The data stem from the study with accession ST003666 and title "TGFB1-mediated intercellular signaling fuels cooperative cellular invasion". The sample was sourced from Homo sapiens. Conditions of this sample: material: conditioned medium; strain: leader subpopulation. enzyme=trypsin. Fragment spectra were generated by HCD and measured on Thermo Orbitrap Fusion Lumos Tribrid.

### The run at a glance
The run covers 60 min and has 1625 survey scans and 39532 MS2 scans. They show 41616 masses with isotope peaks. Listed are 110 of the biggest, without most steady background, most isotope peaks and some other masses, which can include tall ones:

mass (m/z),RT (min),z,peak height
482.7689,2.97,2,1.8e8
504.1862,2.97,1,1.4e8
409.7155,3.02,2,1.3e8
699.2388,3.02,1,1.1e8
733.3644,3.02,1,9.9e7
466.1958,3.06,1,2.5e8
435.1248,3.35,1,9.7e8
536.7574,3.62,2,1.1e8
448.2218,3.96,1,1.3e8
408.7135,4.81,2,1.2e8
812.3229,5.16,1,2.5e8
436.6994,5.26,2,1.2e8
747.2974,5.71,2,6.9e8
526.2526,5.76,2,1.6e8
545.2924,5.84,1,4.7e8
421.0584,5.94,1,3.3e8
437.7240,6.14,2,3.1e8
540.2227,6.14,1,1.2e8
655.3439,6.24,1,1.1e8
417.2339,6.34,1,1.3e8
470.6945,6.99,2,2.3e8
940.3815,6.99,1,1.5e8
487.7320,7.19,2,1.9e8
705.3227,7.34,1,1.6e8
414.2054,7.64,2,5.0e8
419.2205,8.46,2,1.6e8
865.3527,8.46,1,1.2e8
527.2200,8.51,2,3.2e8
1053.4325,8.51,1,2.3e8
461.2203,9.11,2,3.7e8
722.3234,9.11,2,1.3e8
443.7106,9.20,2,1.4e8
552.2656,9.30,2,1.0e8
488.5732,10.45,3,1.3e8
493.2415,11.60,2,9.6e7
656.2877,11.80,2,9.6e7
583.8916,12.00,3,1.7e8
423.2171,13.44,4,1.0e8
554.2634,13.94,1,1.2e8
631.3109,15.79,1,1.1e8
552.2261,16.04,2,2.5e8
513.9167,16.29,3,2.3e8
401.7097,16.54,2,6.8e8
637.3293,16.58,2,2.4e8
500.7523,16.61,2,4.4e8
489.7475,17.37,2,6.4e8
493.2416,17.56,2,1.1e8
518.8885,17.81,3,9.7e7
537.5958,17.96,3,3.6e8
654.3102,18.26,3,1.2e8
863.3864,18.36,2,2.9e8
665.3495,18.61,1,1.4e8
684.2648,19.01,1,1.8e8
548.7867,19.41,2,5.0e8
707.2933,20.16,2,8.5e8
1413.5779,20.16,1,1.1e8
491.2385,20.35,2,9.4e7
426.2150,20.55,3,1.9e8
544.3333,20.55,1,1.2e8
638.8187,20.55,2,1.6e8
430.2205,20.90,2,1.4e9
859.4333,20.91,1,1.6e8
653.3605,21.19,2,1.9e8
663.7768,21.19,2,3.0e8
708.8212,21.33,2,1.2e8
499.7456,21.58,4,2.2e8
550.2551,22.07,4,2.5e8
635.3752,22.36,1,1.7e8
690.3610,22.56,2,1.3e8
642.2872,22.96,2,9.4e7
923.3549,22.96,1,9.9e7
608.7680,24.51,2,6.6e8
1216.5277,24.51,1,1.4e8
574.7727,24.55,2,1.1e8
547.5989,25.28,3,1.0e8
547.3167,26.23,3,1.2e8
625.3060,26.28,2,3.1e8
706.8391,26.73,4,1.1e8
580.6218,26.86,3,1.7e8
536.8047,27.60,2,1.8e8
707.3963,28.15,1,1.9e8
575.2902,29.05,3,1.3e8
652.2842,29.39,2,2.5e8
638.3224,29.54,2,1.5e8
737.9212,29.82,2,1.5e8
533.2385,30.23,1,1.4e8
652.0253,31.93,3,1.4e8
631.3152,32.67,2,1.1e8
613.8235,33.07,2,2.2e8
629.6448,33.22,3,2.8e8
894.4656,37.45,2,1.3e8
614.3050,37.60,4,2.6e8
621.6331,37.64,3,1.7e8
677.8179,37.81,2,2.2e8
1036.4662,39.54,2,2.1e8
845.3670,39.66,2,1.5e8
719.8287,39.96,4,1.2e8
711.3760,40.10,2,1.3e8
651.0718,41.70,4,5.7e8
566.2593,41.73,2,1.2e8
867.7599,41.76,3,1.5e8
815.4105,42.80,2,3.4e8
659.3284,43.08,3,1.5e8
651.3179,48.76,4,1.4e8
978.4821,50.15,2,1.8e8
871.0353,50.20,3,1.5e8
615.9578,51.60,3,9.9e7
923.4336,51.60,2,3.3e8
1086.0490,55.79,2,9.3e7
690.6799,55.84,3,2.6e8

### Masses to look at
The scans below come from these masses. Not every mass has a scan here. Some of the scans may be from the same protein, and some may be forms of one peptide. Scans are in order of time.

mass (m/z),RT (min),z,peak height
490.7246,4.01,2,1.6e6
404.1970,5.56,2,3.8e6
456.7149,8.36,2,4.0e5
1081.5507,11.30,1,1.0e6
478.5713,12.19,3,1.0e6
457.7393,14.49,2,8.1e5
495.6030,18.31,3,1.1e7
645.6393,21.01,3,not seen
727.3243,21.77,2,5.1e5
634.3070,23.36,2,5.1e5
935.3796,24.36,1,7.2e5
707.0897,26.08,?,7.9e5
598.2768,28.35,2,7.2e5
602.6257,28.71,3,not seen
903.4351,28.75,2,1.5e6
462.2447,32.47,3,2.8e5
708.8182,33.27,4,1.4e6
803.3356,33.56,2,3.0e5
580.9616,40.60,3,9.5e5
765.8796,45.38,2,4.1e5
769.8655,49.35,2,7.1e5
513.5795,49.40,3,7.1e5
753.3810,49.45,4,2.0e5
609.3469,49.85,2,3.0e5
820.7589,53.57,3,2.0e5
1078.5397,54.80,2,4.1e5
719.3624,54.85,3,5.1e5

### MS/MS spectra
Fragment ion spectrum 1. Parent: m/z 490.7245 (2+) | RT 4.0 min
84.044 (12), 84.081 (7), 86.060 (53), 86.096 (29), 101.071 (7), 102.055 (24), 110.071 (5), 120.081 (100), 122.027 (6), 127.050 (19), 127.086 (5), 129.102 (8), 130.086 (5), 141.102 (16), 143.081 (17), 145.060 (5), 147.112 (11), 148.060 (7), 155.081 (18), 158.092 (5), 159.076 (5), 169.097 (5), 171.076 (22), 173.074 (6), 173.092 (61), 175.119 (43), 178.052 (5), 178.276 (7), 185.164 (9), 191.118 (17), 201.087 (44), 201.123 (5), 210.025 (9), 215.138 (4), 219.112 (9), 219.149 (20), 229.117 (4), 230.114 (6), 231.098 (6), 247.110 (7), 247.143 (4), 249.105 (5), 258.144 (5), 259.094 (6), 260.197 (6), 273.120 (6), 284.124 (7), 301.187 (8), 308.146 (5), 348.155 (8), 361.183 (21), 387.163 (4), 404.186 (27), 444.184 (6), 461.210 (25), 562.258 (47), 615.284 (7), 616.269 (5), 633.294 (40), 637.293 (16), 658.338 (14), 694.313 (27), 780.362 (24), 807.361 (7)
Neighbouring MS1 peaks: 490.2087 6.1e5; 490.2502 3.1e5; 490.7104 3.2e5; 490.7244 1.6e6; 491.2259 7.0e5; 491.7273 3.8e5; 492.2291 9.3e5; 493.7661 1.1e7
Marked peaks: 84.044 [Imm-E-18] | 102.055 [Imm-E] | 120.081 [Imm-F] | 158.092 [y1-17] | 159.076 [internal TG] | 173.092 [a2] | 175.119 [y1] | 191.118 [internal FA-28] | 201.087 [b2] | 219.112 [internal FA] | 230.114 [internal ATG] | 273.120 [y2-17] | 308.146 [y6-18^2] | 348.155 [b3] | 387.163 [y3-17] | 404.186 [y3] | 444.184 [y4-17] | 461.210 [y4] | 562.258 [y5] | 615.284 [y6-18] | 616.269 [y6-17] | 633.294 [y6] | 780.362 [y7]
Rank 1: AEFATGNDR
Conf.: 0.99
Source protein: 14-3-3 protein epsilon (YWHAE, P62258)

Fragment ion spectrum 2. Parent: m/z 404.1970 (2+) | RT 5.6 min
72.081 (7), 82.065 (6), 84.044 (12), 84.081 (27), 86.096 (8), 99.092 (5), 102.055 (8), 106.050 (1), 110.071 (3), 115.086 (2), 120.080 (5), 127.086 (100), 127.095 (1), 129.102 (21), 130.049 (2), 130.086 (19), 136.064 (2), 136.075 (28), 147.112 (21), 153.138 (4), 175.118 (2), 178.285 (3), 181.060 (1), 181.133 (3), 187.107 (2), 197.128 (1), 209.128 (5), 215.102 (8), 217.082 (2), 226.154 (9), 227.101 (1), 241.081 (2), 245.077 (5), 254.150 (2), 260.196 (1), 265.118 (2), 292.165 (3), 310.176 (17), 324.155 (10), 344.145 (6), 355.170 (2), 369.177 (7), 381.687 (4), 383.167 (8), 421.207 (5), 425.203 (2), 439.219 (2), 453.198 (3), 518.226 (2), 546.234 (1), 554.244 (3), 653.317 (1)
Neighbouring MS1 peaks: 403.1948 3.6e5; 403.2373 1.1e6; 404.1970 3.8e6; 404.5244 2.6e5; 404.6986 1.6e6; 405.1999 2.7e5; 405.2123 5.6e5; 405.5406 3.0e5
Marked peaks: 84.044 [Imm-E-18] | 84.081 [Imm-K-17] | 102.055 [a1] | 129.102 [y1-18] | 130.086 [y1-17] | 136.075 [Imm-Y] | 147.112 [y1] | 227.101 [b2] | 292.165 [y2-18] | 310.176 [y2] | 324.155 [b3] | 369.177 [internal PPSS]
Rank 1: EPPSSYK
Conf.: 0.85
Source protein: Glycoprotein integral membrane protein 1 (GINM1, Q9NU53)

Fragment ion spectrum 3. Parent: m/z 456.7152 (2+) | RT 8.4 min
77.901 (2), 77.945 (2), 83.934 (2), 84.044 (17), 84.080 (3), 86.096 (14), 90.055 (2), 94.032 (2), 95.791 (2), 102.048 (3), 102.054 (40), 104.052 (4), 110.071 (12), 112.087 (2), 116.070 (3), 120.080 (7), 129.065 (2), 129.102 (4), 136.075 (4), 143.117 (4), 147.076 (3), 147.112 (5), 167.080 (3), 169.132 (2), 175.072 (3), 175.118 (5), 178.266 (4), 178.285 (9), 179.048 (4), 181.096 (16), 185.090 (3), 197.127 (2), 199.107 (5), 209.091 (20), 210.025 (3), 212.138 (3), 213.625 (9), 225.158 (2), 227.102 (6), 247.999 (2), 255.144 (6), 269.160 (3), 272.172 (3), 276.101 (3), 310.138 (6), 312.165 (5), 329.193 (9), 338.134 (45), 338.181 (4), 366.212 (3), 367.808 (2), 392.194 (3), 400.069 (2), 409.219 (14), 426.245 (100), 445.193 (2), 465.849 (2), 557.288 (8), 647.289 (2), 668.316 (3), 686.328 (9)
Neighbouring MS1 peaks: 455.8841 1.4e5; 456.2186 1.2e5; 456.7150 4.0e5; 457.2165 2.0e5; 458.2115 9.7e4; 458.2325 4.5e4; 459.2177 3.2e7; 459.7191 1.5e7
Marked peaks: 84.044 [Imm-E-18] | 102.054 [a1] | 104.052 [Imm-M] | 112.087 [Imm-R-17] | 175.118 [y1] | 199.107 [a2] | 209.091 [b2-18] | 213.625 [y4^2] | 227.102 [b2] | 255.144 [y2-17] | 272.172 [y2] | 312.165 [y3-17] | 329.193 [y3] | 338.134 [b3-18] | 392.194 [y7^2] | 409.219 [y4-17] | 426.245 [y4] | 557.288 [y5] | 668.316 [y6-18] | 686.328 [y6]
Rank 1: EPEMPGPR
Conf.: 0.99
Source protein: Protein DEK (DEK, P35659)

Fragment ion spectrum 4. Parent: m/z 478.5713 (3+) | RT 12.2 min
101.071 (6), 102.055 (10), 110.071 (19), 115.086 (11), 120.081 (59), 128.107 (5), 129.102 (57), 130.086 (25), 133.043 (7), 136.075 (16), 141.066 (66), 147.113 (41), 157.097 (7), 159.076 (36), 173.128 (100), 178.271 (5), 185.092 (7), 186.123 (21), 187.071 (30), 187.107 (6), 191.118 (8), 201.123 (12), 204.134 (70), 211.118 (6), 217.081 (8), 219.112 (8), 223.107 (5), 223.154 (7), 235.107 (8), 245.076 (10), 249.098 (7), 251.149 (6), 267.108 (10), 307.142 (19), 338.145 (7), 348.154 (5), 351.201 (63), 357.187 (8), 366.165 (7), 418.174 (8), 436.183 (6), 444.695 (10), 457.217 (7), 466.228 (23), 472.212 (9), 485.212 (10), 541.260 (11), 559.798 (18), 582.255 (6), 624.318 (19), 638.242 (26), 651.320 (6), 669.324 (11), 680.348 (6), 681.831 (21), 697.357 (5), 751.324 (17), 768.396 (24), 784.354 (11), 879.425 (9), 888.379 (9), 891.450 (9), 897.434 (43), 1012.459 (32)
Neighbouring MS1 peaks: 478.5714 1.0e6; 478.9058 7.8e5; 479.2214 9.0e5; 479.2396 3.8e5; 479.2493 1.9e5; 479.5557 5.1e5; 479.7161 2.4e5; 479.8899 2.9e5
Marked peaks: 102.055 [Imm-E] | 120.081 [Imm-F] | 129.102 [y1-18] | 130.086 [y1-17] | 147.113 [y1] | 159.076 [a2] | 186.123 [y2-18] | 187.071 [b2] | 187.107 [y2-17] | 204.134 [y2] | 351.201 [y3] | 357.187 [internal EAR] | 466.228 [y4] | 472.212 [internal DEAR] | 541.260 [internal PNTID] | 559.798 [y10^2] | 624.318 [y11^2] | 680.348 [y6] | 681.831 [y12^2] | 891.450 [y8]
Rank 1: ADEARPNTIDFGK
Conf.: 0.99
Source protein: Receptor-type tyrosine-protein phosphatase F (PTPRF, P10586)

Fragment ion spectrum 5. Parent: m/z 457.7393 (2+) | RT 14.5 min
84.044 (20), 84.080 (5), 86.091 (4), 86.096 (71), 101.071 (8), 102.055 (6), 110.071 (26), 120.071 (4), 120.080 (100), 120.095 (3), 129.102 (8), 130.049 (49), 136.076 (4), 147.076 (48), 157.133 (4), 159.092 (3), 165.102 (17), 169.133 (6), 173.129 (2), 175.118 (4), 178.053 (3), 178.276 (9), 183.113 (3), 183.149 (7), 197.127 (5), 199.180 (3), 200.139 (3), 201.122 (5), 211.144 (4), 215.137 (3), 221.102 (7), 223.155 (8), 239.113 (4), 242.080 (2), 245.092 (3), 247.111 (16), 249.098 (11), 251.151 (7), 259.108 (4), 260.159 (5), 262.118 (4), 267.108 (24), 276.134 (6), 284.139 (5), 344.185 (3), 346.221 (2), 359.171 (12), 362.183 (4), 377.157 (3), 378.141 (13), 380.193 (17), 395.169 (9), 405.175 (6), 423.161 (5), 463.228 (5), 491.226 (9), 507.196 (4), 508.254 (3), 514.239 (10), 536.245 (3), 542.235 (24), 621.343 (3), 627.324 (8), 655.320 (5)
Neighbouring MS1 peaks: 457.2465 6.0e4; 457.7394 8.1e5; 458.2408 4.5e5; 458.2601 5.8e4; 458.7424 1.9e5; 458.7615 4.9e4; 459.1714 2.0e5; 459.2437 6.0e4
Marked peaks: 84.044 [Imm-E-18] | 86.096 [Imm-L/I] | 101.071 [Imm-Q] | 102.055 [Imm-E] | 110.071 [Imm-H] | 120.080 [Imm-F] | 130.049 [y1-17] | 147.076 [y1] | 223.155 [internal HI-28] | 239.113 [internal EH-28] | 249.098 [internal EH-18] | 251.151 [internal HI] | 259.108 [b2-17] | 260.159 [y2] | 267.108 [internal EH] | 276.134 [b2] | 362.183 [internal EHI-18] | 377.157 [internal QEH-18] | 380.193 [internal EHI] | 395.169 [internal QEH] | 405.175 [b3] | 514.239 [a4] | 542.235 [b4] | 627.324 [a5] | 655.320 [b5]
Rank 1: FQEHIIQ
Conf.: 0.90
Source protein: Cysteine and histidine-rich domain-containing protein 1 (CHORDC1, Q9UHD1)

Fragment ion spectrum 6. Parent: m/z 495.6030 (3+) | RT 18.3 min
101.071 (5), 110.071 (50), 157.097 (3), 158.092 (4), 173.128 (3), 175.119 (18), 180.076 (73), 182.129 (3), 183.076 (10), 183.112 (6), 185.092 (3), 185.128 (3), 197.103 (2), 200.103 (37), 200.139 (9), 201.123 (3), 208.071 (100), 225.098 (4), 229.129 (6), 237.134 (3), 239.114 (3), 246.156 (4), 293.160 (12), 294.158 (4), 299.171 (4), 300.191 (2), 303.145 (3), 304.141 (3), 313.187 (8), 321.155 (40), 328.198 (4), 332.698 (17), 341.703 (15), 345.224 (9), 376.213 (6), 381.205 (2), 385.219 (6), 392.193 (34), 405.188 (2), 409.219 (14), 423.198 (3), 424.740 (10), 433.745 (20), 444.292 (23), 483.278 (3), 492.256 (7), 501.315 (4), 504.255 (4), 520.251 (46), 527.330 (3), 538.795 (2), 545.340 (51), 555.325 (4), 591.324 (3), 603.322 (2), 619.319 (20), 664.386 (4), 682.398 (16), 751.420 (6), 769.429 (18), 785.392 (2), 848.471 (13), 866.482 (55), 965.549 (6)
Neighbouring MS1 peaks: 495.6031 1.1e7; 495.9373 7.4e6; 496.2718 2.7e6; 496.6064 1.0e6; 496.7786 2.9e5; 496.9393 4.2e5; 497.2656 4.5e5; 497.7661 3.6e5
Marked peaks: 110.071 [Imm-H] | 158.092 [y1-17] | 175.119 [y1] | 376.213 [b7^2] | 424.740 [b8^2] | 538.795 [b10^2] | 751.420 [b7] | 848.471 [b8]
Rank 1: ELRAPSPPVEHPR
Conf.: 0.40
Source protein: Proline and serine-rich protein 2 (PROSER2, Q86WR7), if the peptide is right

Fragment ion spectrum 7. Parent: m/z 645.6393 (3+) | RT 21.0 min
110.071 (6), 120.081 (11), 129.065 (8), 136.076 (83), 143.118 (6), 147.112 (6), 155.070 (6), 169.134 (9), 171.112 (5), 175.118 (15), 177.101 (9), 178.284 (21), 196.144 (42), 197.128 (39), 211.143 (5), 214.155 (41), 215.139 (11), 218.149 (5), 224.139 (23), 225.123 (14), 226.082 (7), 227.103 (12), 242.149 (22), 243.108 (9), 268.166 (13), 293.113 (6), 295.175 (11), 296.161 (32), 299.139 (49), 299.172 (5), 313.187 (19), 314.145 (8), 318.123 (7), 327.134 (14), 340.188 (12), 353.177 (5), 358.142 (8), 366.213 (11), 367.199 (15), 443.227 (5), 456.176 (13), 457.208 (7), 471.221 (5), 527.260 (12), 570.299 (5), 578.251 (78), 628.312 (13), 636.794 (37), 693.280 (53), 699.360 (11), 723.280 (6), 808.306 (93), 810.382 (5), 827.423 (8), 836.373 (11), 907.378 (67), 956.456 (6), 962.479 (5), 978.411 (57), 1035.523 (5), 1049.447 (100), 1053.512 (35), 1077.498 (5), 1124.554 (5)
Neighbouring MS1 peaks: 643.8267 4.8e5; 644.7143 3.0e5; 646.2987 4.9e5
Marked peaks: 110.071 [Imm-H] | 136.076 [Imm-Y] | 147.112 [y1] | 218.149 [y2] | 299.139 [a2] | 314.145 [internal QNA] | 327.134 [b2] | 456.176 [b3] | 527.260 [y9^2] | 699.360 [y6] | 810.382 [y7-17] | 827.423 [y7] | 956.456 [y8] | 1053.512 [y9] | 1124.554 [y10]
Rank 1: YYEIQNAPEQAC[Carbamidomethyl]HLAK
Conf.: 0.99
Source protein: 14-3-3 protein gamma (YWHAG, P61981)

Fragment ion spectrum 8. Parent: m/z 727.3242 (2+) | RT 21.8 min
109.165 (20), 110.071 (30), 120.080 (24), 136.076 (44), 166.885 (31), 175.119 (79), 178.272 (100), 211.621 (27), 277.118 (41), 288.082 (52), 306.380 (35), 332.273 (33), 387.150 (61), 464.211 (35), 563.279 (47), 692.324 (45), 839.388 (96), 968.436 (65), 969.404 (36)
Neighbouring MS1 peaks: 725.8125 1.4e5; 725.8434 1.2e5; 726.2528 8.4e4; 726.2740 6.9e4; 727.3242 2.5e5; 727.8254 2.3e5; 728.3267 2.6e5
Marked peaks: 120.080 [Imm-F] | 175.119 [y1] | 277.118 [internal EF] | 288.082 [internal GDD] | 387.150 [b4] | 464.211 [y4] | 563.279 [y5] | 692.324 [y6] | 839.388 [y7] | 968.436 [y8]
Rank 1: VGDDVEFEVSSDR
Conf.: 0.99
Source protein: Cold shock domain-containing protein E1 (CSDE1, O75534)

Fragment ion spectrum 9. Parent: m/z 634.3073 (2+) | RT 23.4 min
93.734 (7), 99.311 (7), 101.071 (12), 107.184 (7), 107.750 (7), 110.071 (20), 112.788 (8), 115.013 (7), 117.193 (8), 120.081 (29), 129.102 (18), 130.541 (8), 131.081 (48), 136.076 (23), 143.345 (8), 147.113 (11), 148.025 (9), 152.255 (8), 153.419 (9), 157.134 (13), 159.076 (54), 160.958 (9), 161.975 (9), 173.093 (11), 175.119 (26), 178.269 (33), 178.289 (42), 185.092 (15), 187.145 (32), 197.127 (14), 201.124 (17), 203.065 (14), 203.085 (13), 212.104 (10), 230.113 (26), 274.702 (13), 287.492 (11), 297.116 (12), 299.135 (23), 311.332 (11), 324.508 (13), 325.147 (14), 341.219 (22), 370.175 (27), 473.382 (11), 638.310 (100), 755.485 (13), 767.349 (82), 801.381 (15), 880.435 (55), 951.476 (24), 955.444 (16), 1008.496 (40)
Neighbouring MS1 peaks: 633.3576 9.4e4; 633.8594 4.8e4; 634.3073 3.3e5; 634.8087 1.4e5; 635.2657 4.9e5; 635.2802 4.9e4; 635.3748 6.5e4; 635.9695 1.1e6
Marked peaks: 101.071 [Imm-Q] | 120.081 [Imm-F] | 131.081 [a2] | 159.076 [b2] | 173.093 [internal AT] | 175.119 [y1] | 212.104 [internal ATG-18] | 230.113 [internal ATG] | 299.135 [b4-18] | 370.175 [b5-18] | 638.310 [y5] | 767.349 [y6] | 880.435 [y7] | 951.476 [y8] | 1008.496 [y9]
Rank 1: SATGALEGQMFR
Conf.: 0.99
Source protein: Procathepsin L (CTSL, P07711) (or a close relative)

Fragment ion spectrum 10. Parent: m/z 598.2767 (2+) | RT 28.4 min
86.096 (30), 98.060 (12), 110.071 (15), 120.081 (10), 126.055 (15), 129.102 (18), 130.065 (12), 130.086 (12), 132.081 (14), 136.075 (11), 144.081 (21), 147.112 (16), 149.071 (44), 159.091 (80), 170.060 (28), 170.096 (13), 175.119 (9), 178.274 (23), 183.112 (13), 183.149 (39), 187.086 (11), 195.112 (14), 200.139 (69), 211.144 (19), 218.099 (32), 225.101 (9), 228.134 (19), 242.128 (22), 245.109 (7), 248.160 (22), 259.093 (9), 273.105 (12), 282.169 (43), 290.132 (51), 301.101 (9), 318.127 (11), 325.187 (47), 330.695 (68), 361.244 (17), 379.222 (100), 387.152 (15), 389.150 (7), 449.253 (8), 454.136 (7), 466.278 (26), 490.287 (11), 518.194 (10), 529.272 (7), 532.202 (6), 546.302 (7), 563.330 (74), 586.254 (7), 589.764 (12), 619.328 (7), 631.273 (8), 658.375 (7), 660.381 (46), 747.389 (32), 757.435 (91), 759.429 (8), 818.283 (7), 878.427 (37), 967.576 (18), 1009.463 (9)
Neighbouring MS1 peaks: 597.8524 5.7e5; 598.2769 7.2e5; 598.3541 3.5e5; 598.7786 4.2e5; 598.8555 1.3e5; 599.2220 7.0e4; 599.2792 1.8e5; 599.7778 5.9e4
Marked peaks: 86.096 [Imm-L/I] | 129.102 [y1-18] | 130.086 [y1-17] | 147.112 [y1] | 159.091 [Imm-W] | 248.160 [y2] | 290.132 [a2] | 318.127 [b2] | 361.244 [y3] | 387.152 [internal GAEE] | 389.150 [internal MGAE] | 490.287 [y4] | 589.764 [p-17^2] | 619.328 [y5] | 747.389 [y7] | 878.427 [y8] | 1009.463 [y9]
Rank 1: WMMGAEELTK
Conf.: 0.99
Source protein: Receptor-type tyrosine-protein phosphatase F (PTPRF, P10586)
Likely also present: NLPLPPPPPPR (2+, m/z 597.85): 175.119 [y1] | 228.134 [b2] | 325.187 [b3] | 466.278 [y4] | 563.330 [y5] | 660.381 [y6] | 757.435 [y7] | 967.576 [y9]

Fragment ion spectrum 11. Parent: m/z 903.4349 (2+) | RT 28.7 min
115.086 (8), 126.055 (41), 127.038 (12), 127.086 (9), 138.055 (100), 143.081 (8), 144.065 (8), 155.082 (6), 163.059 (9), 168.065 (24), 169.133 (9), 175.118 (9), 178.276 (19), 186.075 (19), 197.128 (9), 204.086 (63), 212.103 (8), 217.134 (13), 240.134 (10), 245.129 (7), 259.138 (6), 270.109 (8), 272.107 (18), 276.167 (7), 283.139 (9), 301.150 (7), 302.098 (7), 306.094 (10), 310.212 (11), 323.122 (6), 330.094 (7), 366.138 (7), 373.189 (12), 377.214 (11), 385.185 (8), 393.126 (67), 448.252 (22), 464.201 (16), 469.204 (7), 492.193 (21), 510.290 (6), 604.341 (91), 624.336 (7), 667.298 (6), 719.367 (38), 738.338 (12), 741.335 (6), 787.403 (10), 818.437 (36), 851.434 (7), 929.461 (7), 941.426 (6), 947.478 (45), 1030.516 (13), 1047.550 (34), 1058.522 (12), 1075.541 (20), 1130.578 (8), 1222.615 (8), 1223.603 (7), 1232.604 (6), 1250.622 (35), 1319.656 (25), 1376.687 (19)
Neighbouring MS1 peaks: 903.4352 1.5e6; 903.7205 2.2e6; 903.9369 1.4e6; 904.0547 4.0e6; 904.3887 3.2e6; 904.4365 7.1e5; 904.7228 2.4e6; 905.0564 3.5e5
Marked peaks: 115.086 [a2] | 143.081 [b2] | 175.118 [y1] | 259.138 [y2-17] | 276.167 [y2] | 283.139 [b4-18] | 301.150 [b4] | 373.189 [internal PFQ] | 377.214 [y3] | 448.252 [y4] | 469.204 [b6-18] | 604.341 [y6] | 719.367 [y7] | 818.437 [y8] | 929.461 [y9-18] | 947.478 [y9] | 1058.522 [y10-17] | 1075.541 [y10] | 1222.615 [y11] | 1319.656 [y12] | 1376.687 [y13]
Rank 1: AAGTEGPFQEVDGVATTR
Conf.: 0.99
Source protein: Receptor-type tyrosine-protein phosphatase F (PTPRF, P10586)

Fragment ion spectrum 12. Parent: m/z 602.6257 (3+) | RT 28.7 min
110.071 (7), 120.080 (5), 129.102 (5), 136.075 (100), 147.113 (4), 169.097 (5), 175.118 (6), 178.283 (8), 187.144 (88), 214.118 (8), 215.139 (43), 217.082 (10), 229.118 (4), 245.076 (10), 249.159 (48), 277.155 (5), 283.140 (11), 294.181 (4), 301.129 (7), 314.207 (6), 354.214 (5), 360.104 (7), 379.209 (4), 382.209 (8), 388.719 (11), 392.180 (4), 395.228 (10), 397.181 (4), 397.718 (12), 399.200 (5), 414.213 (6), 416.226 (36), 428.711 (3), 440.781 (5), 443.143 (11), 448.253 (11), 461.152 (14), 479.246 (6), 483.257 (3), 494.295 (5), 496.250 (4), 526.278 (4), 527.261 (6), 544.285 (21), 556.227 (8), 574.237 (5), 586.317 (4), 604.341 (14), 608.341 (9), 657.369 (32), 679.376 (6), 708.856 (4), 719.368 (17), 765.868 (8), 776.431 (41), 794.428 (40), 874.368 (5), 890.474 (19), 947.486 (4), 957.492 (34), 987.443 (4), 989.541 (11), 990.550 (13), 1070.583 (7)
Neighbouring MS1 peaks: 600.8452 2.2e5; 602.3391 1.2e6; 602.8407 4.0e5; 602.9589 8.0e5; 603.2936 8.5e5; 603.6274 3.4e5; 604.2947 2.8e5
The same neutral mass as scan 11, in a different charge state and at about the same time. The peaks in common include that scan's y1, y4, y6, y7 and y9.
Marked peaks: 120.080 [Imm-F] | 175.118 [y1] | 283.140 [b4-18] | 448.253 [y4] | 604.341 [y6] | 719.368 [y7] | 947.486 [y9]
Rank 1: AAGTEGPFQEVDGVATTR
Conf.: 0.90
Source protein: Receptor-type tyrosine-protein phosphatase F (PTPRF, P10586)
Likely also present: TLVNPANVTFK (2+, m/z 602.34): 147.113 [y1] | 215.139 [b2] | 294.181 [y2] | 314.207 [b3] | 395.228 [y3] | 494.295 [y4] | 608.341 [y5] | 679.376 [y6] | 776.431 [y7] | 890.474 [y8] | 989.541 [y9]

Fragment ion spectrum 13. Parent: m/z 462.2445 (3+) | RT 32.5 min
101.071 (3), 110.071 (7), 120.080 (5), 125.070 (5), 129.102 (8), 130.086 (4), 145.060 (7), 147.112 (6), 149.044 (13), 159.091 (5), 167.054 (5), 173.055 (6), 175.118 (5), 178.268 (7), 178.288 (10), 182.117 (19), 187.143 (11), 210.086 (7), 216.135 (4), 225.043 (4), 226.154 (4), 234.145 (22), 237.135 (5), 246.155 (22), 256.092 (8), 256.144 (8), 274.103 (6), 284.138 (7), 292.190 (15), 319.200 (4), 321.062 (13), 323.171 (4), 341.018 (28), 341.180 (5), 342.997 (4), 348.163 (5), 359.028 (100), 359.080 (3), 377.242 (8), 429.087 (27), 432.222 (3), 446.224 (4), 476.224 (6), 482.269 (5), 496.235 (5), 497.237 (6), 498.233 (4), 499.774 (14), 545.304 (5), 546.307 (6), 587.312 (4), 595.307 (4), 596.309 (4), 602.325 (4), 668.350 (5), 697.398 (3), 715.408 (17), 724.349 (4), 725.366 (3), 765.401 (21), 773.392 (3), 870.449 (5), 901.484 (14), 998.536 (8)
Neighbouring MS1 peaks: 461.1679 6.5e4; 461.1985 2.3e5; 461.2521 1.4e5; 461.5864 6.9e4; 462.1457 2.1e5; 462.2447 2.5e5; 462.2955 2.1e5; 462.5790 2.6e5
Marked peaks: no ion series assigned
Rank 1: no peptide assigned

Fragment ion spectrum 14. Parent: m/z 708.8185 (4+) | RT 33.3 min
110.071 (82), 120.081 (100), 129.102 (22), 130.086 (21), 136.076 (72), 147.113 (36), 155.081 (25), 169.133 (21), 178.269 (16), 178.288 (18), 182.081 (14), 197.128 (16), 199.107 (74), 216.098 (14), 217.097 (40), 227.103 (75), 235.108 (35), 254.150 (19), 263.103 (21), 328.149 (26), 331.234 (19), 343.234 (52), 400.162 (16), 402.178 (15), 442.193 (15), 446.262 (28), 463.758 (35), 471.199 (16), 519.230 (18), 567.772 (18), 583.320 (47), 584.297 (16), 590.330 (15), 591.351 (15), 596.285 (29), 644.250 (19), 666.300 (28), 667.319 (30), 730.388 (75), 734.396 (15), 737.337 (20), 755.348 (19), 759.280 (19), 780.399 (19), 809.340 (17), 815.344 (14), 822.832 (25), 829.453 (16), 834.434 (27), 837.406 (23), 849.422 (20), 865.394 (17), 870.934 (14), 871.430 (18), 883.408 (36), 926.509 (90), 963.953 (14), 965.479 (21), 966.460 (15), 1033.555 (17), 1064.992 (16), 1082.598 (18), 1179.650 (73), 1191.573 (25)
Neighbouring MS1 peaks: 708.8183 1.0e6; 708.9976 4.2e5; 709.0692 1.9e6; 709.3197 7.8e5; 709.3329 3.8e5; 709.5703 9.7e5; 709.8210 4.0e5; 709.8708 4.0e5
Marked peaks: 110.071 [Imm-H] | 120.081 [Imm-F] | 129.102 [y1-18] | 130.086 [y1-17] | 136.076 [Imm-Y] | 147.113 [y1] | 155.081 [internal PG] | 169.133 [internal VP-28] | 197.128 [internal VP] | 199.107 [internal PE-28] | 216.098 [internal TN] | 227.103 [internal PE] | 235.108 [a2] | 254.150 [internal PGV] | 263.103 [b2] | 328.149 [internal PET] | 331.234 [y3] | 400.162 [internal FHD] | 402.178 [internal TYH] | 442.193 [internal PETN] | 446.262 [y4] | 463.758 [y8^2] | 471.199 [internal FHDA] | 583.320 [y5] | 590.330 [y11^2] | 596.285 [internal PVFHD] | 644.250 [internal PETNSD] | 667.319 [internal PVFHDA] | 730.388 [y6] | 829.453 [y7] | 870.934 [y15^2] | 871.430 [y15^2 13C] | 926.509 [y8] | 963.953 [y17^2] | 1064.992 [y19^2] | 1082.598 [y10] | 1179.650 [y11]
Rank 1: FDPETNSDDAC[Carbamidomethyl]TYHPGVPVFHDALK
Conf.: 0.99
Source protein: Cysteine and histidine-rich domain-containing protein 1 (CHORDC1, Q9UHD1)

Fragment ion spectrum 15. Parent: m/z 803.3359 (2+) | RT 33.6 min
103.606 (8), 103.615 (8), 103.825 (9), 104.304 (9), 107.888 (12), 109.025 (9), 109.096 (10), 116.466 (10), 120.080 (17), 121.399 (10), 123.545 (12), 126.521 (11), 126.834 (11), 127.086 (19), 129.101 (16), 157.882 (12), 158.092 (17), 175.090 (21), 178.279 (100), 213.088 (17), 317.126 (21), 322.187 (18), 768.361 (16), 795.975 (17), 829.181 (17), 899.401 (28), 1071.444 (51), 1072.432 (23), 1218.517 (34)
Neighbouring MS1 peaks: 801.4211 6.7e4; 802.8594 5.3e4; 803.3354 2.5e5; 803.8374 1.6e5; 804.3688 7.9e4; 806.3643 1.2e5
Marked peaks: 120.080 [Imm-F] | 158.092 [y1-17] | 175.090 [a2] | 317.126 [b3] | 322.187 [y2] | 768.361 [y6] | 899.401 [y7] | 1071.444 [y9] | 1218.517 [y10]
Rank 1: AMNAFGDMTSEEFR
Conf.: 0.90
Source protein: Procathepsin L (CTSL, P07711)

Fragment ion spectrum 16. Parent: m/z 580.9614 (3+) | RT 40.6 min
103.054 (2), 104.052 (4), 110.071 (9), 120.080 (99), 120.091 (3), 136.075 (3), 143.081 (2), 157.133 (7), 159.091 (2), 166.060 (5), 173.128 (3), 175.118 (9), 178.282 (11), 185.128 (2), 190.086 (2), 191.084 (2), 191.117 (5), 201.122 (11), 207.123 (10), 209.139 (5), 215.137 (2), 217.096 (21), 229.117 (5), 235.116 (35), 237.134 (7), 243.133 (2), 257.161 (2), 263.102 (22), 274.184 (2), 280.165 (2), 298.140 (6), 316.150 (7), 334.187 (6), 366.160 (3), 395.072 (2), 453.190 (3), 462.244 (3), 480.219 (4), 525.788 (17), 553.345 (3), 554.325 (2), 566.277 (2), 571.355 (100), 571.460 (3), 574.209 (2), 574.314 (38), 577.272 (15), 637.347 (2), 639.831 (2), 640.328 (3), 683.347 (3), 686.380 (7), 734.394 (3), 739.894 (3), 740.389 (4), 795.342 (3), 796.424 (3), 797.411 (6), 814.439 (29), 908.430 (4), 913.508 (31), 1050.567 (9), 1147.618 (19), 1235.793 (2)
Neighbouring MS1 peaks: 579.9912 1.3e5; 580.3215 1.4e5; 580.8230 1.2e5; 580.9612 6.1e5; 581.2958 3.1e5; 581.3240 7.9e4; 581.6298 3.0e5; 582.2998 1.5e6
Marked peaks: 104.052 [Imm-M] | 110.071 [Imm-H] | 120.080 [Imm-F] | 173.128 [internal LS-28] | 175.118 [y1] | 201.122 [internal LS] | 207.123 [internal PH-28] | 209.139 [internal HV-28] | 229.117 [internal DL] | 235.116 [internal PH] | 237.134 [internal HV] | 257.161 [y2-17] | 263.102 [b2] | 274.184 [y2] | 298.140 [internal DLS-18] | 316.150 [internal DLS] | 334.187 [internal PHV] | 366.160 [internal MPH] | 453.190 [internal SMPH] | 462.244 [internal PHVQ] | 480.219 [internal HVQD] | 525.788 [y9^2] | 553.345 [y5-18] | 554.325 [y5-17] | 571.355 [y5] | 574.314 [y10^2] | 577.272 [internal PHVQD] | 639.831 [y11^2] | 683.347 [y12^2] | 686.380 [y6] | 739.894 [y13^2] | 796.424 [y7-18] | 797.411 [y14^2] | 814.439 [y7] | 913.508 [y8] | 1050.567 [y9] | 1147.618 [y10]
Rank 1: FDLSMPHVQDPSLVR
Conf.: 0.99
Source protein: Receptor-type tyrosine-protein phosphatase F (PTPRF, P10586)

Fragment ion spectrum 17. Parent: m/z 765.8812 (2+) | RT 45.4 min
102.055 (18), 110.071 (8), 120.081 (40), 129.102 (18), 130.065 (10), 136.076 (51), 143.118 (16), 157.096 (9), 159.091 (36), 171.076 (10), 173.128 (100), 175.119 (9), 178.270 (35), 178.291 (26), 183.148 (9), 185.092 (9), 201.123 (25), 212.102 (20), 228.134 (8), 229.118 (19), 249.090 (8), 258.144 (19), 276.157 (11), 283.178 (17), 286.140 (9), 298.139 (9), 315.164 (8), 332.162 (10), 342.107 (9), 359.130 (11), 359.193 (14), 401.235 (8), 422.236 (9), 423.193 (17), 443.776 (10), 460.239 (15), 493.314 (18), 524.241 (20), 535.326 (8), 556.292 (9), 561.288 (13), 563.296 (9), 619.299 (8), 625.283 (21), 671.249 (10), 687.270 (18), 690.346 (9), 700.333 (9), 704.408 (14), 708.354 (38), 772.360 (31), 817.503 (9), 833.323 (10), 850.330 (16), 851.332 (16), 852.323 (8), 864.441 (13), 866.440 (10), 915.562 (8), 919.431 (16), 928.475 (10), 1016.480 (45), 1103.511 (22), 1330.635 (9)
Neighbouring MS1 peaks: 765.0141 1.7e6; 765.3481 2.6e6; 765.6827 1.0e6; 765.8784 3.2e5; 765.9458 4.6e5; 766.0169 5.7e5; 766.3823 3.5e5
Marked peaks: 102.055 [Imm-E] | 120.081 [Imm-F] | 136.076 [Imm-Y] | 173.128 [a2] | 175.119 [y1] | 201.123 [b2] | 228.134 [internal IGG] | 258.144 [b3] | 315.164 [b4] | 332.162 [internal SPF] | 772.360 [y6] | 919.431 [y7] | 1016.480 [y8] | 1103.511 [y9] | 1330.635 [y12]
Rank 1: SIGGLSPFSEYAFR
Conf.: 0.99
Source protein: Receptor-type tyrosine-protein phosphatase F (PTPRF, P10586)

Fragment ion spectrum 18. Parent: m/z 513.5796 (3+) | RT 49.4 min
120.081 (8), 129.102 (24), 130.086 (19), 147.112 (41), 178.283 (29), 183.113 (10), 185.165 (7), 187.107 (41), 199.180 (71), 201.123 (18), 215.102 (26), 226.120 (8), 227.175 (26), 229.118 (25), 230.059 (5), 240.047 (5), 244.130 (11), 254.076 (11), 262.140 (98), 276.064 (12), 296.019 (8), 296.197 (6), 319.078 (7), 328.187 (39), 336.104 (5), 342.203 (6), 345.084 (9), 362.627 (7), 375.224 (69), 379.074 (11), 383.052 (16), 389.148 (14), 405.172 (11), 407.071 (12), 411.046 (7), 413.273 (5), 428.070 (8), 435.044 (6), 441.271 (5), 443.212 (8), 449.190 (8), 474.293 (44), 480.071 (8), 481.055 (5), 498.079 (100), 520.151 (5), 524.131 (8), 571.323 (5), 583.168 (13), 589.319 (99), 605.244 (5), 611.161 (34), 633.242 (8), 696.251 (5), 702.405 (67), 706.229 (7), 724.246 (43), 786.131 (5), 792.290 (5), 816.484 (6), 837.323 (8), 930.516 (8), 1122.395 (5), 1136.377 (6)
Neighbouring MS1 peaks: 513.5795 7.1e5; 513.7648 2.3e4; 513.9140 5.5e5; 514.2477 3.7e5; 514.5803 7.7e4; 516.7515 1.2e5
Marked peaks: 129.102 [y1-18] | 130.086 [y1-17] | 147.112 [y1] | 187.107 [internal DV-28] | 199.180 [a2] | 201.123 [internal DI-28] | 215.102 [internal DV] | 227.175 [b2] | 229.118 [internal DI] | 244.130 [y2-18] | 262.140 [y2] | 276.064 [internal C[Carbamidomethyl]D] | 328.187 [internal LDV] | 336.104 [internal IC[Cysteinyl]] | 342.203 [internal DIL] | 375.224 [y3] | 383.052 [internal C[Cysteinyl]C[Carbamidomethyl]] | 389.148 [internal C[Carbamidomethyl]DI] | 441.271 [internal ILDV] | 443.212 [internal DVLD] | 449.190 [b3] | 474.293 [y4] | 498.079 [internal C[Cysteinyl]C[Carbamidomethyl]D] | 589.319 [y5] | 611.161 [internal IC[Cysteinyl]C[Carbamidomethyl]D] | 696.251 [a5] | 702.405 [y6] | 706.229 [b5-18] | 724.246 [b5] | 837.323 [b6] | 930.516 [y8]
Rank 1: LIC[Cysteinyl]C[Carbamidomethyl]DILDVLDK
Conf.: 0.90
Source protein: 14-3-3 protein epsilon (YWHAE, P62258)

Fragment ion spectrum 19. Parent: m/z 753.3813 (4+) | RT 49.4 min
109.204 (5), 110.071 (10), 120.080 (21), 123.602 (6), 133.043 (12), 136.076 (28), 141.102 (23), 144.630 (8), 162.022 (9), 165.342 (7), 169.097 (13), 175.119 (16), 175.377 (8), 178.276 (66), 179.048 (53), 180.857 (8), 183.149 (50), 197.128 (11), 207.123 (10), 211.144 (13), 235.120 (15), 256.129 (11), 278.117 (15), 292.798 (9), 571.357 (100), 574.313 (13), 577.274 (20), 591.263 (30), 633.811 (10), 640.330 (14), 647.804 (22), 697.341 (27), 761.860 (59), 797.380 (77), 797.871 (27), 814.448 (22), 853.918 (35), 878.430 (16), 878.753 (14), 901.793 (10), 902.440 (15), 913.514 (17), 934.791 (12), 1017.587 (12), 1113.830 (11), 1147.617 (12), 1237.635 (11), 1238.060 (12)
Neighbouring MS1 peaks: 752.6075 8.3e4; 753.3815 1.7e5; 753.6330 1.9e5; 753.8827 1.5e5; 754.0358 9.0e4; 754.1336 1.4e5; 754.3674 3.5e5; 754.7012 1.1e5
Relative to scan 16, this peptide measures about 1269.63 Da heavier. Shared peaks include that scan's y1, y5, y7, y8, y10 and y10^2.
Marked peaks: 110.071 [Imm-H] | 120.080 [Imm-F] | 136.076 [Imm-Y] | 175.119 [y1] | 183.149 [a2] | 211.144 [b2] | 256.129 [internal PAS] | 571.357 [y5] | 574.313 [y10^2] | 577.274 [internal PHVQD] | 814.448 [y7] | 901.793 [y24^3] | 913.514 [y8] | 1147.617 [y10]
Rank 1: PLPASAYIEDGRFDLSMPHVQDPSLVR
Conf.: 0.90
Source protein: Receptor-type tyrosine-protein phosphatase F (PTPRF, P10586)

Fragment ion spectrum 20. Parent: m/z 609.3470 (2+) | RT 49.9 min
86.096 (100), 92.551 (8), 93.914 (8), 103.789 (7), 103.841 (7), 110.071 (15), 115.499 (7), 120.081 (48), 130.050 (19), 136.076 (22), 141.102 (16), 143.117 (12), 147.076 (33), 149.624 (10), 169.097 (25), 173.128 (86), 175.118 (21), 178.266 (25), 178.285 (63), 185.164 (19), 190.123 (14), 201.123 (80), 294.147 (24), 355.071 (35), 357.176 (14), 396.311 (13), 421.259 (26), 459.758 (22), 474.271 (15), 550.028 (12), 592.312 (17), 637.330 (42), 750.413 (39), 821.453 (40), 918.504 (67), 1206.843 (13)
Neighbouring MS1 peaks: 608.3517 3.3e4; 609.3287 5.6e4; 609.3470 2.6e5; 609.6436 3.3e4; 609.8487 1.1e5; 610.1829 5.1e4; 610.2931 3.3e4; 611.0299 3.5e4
Marked peaks: 86.096 [Imm-L/I] | 120.081 [Imm-F] | 141.102 [internal PA-28] | 169.097 [internal PA] | 173.128 [a2] | 175.118 [y1] | 201.123 [b2] | 421.259 [y3] | 459.758 [y8^2] | 637.330 [y5] | 750.413 [y6] | 821.453 [y7] | 918.504 [y8]
Rank 1: SLVPALTDFVR
Conf.: 0.99
Source protein: Protein CutA (CUTA, O60888)

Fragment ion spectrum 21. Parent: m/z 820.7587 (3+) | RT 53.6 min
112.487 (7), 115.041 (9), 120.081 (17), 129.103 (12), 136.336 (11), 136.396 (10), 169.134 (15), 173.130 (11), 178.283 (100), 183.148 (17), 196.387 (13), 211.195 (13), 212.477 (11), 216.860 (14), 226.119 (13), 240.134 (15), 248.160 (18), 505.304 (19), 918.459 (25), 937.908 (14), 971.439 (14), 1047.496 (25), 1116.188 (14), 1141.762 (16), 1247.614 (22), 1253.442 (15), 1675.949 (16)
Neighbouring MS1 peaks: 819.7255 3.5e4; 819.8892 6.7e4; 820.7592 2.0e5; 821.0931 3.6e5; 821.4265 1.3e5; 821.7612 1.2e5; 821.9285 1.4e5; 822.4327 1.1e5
Marked peaks: 120.081 [Imm-F] | 129.103 [y1-18] | 183.148 [a2] | 248.160 [y2] | 505.304 [y5] | 918.459 [y8] | 1047.496 [y9] | 1247.614 [y11]
Rank 1: LPQGTVIFEDISIEHFEGTVTK
Conf.: 0.60
Source protein: Cold shock domain-containing protein E1 (CSDE1, O75534), if the peptide is right

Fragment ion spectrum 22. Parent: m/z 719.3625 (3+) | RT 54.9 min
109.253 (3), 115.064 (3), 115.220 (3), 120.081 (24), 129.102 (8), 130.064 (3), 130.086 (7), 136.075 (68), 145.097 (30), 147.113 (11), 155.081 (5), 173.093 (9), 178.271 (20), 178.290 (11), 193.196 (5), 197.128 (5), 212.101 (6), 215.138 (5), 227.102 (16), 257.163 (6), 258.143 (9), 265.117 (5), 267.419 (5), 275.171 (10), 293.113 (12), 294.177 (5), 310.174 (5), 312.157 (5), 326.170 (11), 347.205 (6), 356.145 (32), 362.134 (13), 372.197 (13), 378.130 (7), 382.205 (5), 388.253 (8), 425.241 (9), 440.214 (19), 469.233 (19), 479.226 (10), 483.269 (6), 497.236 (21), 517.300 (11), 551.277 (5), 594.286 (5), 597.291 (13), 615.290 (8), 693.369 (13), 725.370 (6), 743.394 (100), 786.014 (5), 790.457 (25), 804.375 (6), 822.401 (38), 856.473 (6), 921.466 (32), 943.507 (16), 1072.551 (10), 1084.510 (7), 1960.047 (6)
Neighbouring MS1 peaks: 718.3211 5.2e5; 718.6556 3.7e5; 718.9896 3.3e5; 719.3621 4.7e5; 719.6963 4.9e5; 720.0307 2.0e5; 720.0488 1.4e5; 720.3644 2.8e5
Marked peaks: 129.102 [y1-18] | 130.086 [y1-17] | 136.075 [Imm-Y] | 147.113 [y1] | 155.081 [b2] | 197.128 [internal PV] | 212.101 [b3] | 227.102 [internal PE] | 257.163 [y2-18] | 258.143 [y2-17] | 265.117 [internal YE-28] | 275.171 [y2] | 293.113 [internal YE] | 312.157 [internal DPV] | 326.170 [internal LDP] | 356.145 [internal PEE] | 372.197 [y6^2] | 382.205 [b5] | 388.253 [y3] | 425.241 [internal LDPV] | 440.214 [internal PGGLD] | 479.226 [b6-18] | 497.236 [b6] | 517.300 [y4] | 594.286 [b7] | 597.291 [internal PEELQ] | 693.369 [b8] | 725.370 [y6-18] | 743.394 [y6] | 804.375 [b9-18] | 822.401 [b9] | 856.473 [y7] | 921.466 [b10] | 943.507 [y8] | 1072.551 [y9] | 1084.510 [b11]
Rank 1: GPGGLDPVEVYESLPEELQK
Conf.: 0.99
Source protein: Hsp90 co-chaperone Cdc37 (CDC37, Q16543)

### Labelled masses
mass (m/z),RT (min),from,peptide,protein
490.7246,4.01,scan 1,AEFATGNDR,YWHAE
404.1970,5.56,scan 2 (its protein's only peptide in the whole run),EPPSSYK,GINM1 (rests on one peptide)
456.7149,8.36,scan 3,EPEMPGPR,DEK
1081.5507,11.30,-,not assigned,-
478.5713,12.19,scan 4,ADEARPNTIDFGK,PTPRF
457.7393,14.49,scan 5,FQEHIIQ,CHORDC1
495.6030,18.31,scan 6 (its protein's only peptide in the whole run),ELRAPSPPVEHPR (only a guess),"PROSER2, if the peptide is right (rests on one peptide)"
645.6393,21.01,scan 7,YYEIQNAPEQAC[Carbamidomethyl]HLAK,YWHAG
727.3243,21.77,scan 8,VGDDVEFEVSSDR,CSDE1
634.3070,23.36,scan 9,SATGALEGQMFR,CTSL (or a close relative)
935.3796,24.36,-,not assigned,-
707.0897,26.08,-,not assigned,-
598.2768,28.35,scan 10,WMMGAEELTK,PTPRF
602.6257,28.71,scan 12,AAGTEGPFQEVDGVATTR,PTPRF
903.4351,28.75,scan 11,AAGTEGPFQEVDGVATTR,PTPRF
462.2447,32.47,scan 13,not assigned,-
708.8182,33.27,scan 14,FDPETNSDDAC[Carbamidomethyl]TYHPGVPVFHDALK,CHORDC1
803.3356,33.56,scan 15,AMNAFGDMTSEEFR,CTSL
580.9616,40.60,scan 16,FDLSMPHVQDPSLVR,PTPRF
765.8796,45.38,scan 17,SIGGLSPFSEYAFR,PTPRF
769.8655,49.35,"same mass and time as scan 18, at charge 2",LIC[Cysteinyl]C[Carbamidomethyl]DILDVLDK,YWHAE
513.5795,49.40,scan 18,LIC[Cysteinyl]C[Carbamidomethyl]DILDVLDK,YWHAE
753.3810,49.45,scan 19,PLPASAYIEDGRFDLSMPHVQDPSLVR,PTPRF
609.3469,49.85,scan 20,SLVPALTDFVR,CUTA
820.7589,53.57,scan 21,LPQGTVIFEDISIEHFEGTVTK (uncertain),"CSDE1, if the peptide is right"
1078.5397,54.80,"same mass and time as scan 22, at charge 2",GPGGLDPVEVYESLPEELQK,CDC37
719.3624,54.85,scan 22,GPGGLDPVEVYESLPEELQK,CDC37

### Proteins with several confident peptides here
- Scans 1 and 18: 2 peptides of 14-3-3 protein epsilon (YWHAE, P62258). These scans cover residues 95-106 and 133-141 of its 255 residues.
- Scans 4, 10, 11, 12, 16, 17 and 19: 6 peptides of Receptor-type tyrosine-protein phosphatase F (PTPRF, P10586). These scans cover residues 265-274, 356-373, 375-388, 860-872 and 1104-1130 of its 1907 residues.
- Scans 5 and 14: 2 peptides of Cysteine and histidine-rich domain-containing protein 1 (CHORDC1, Q9UHD1). These scans cover residues 14-38 and 92-98 of its 332 residues.
- Scans 9 and 15: 2 peptides of Procathepsin L (CTSL, P07711). These scans cover residues 76-89 and 142-153 of its 333 residues. 1 of the peptides could also come from a close relative.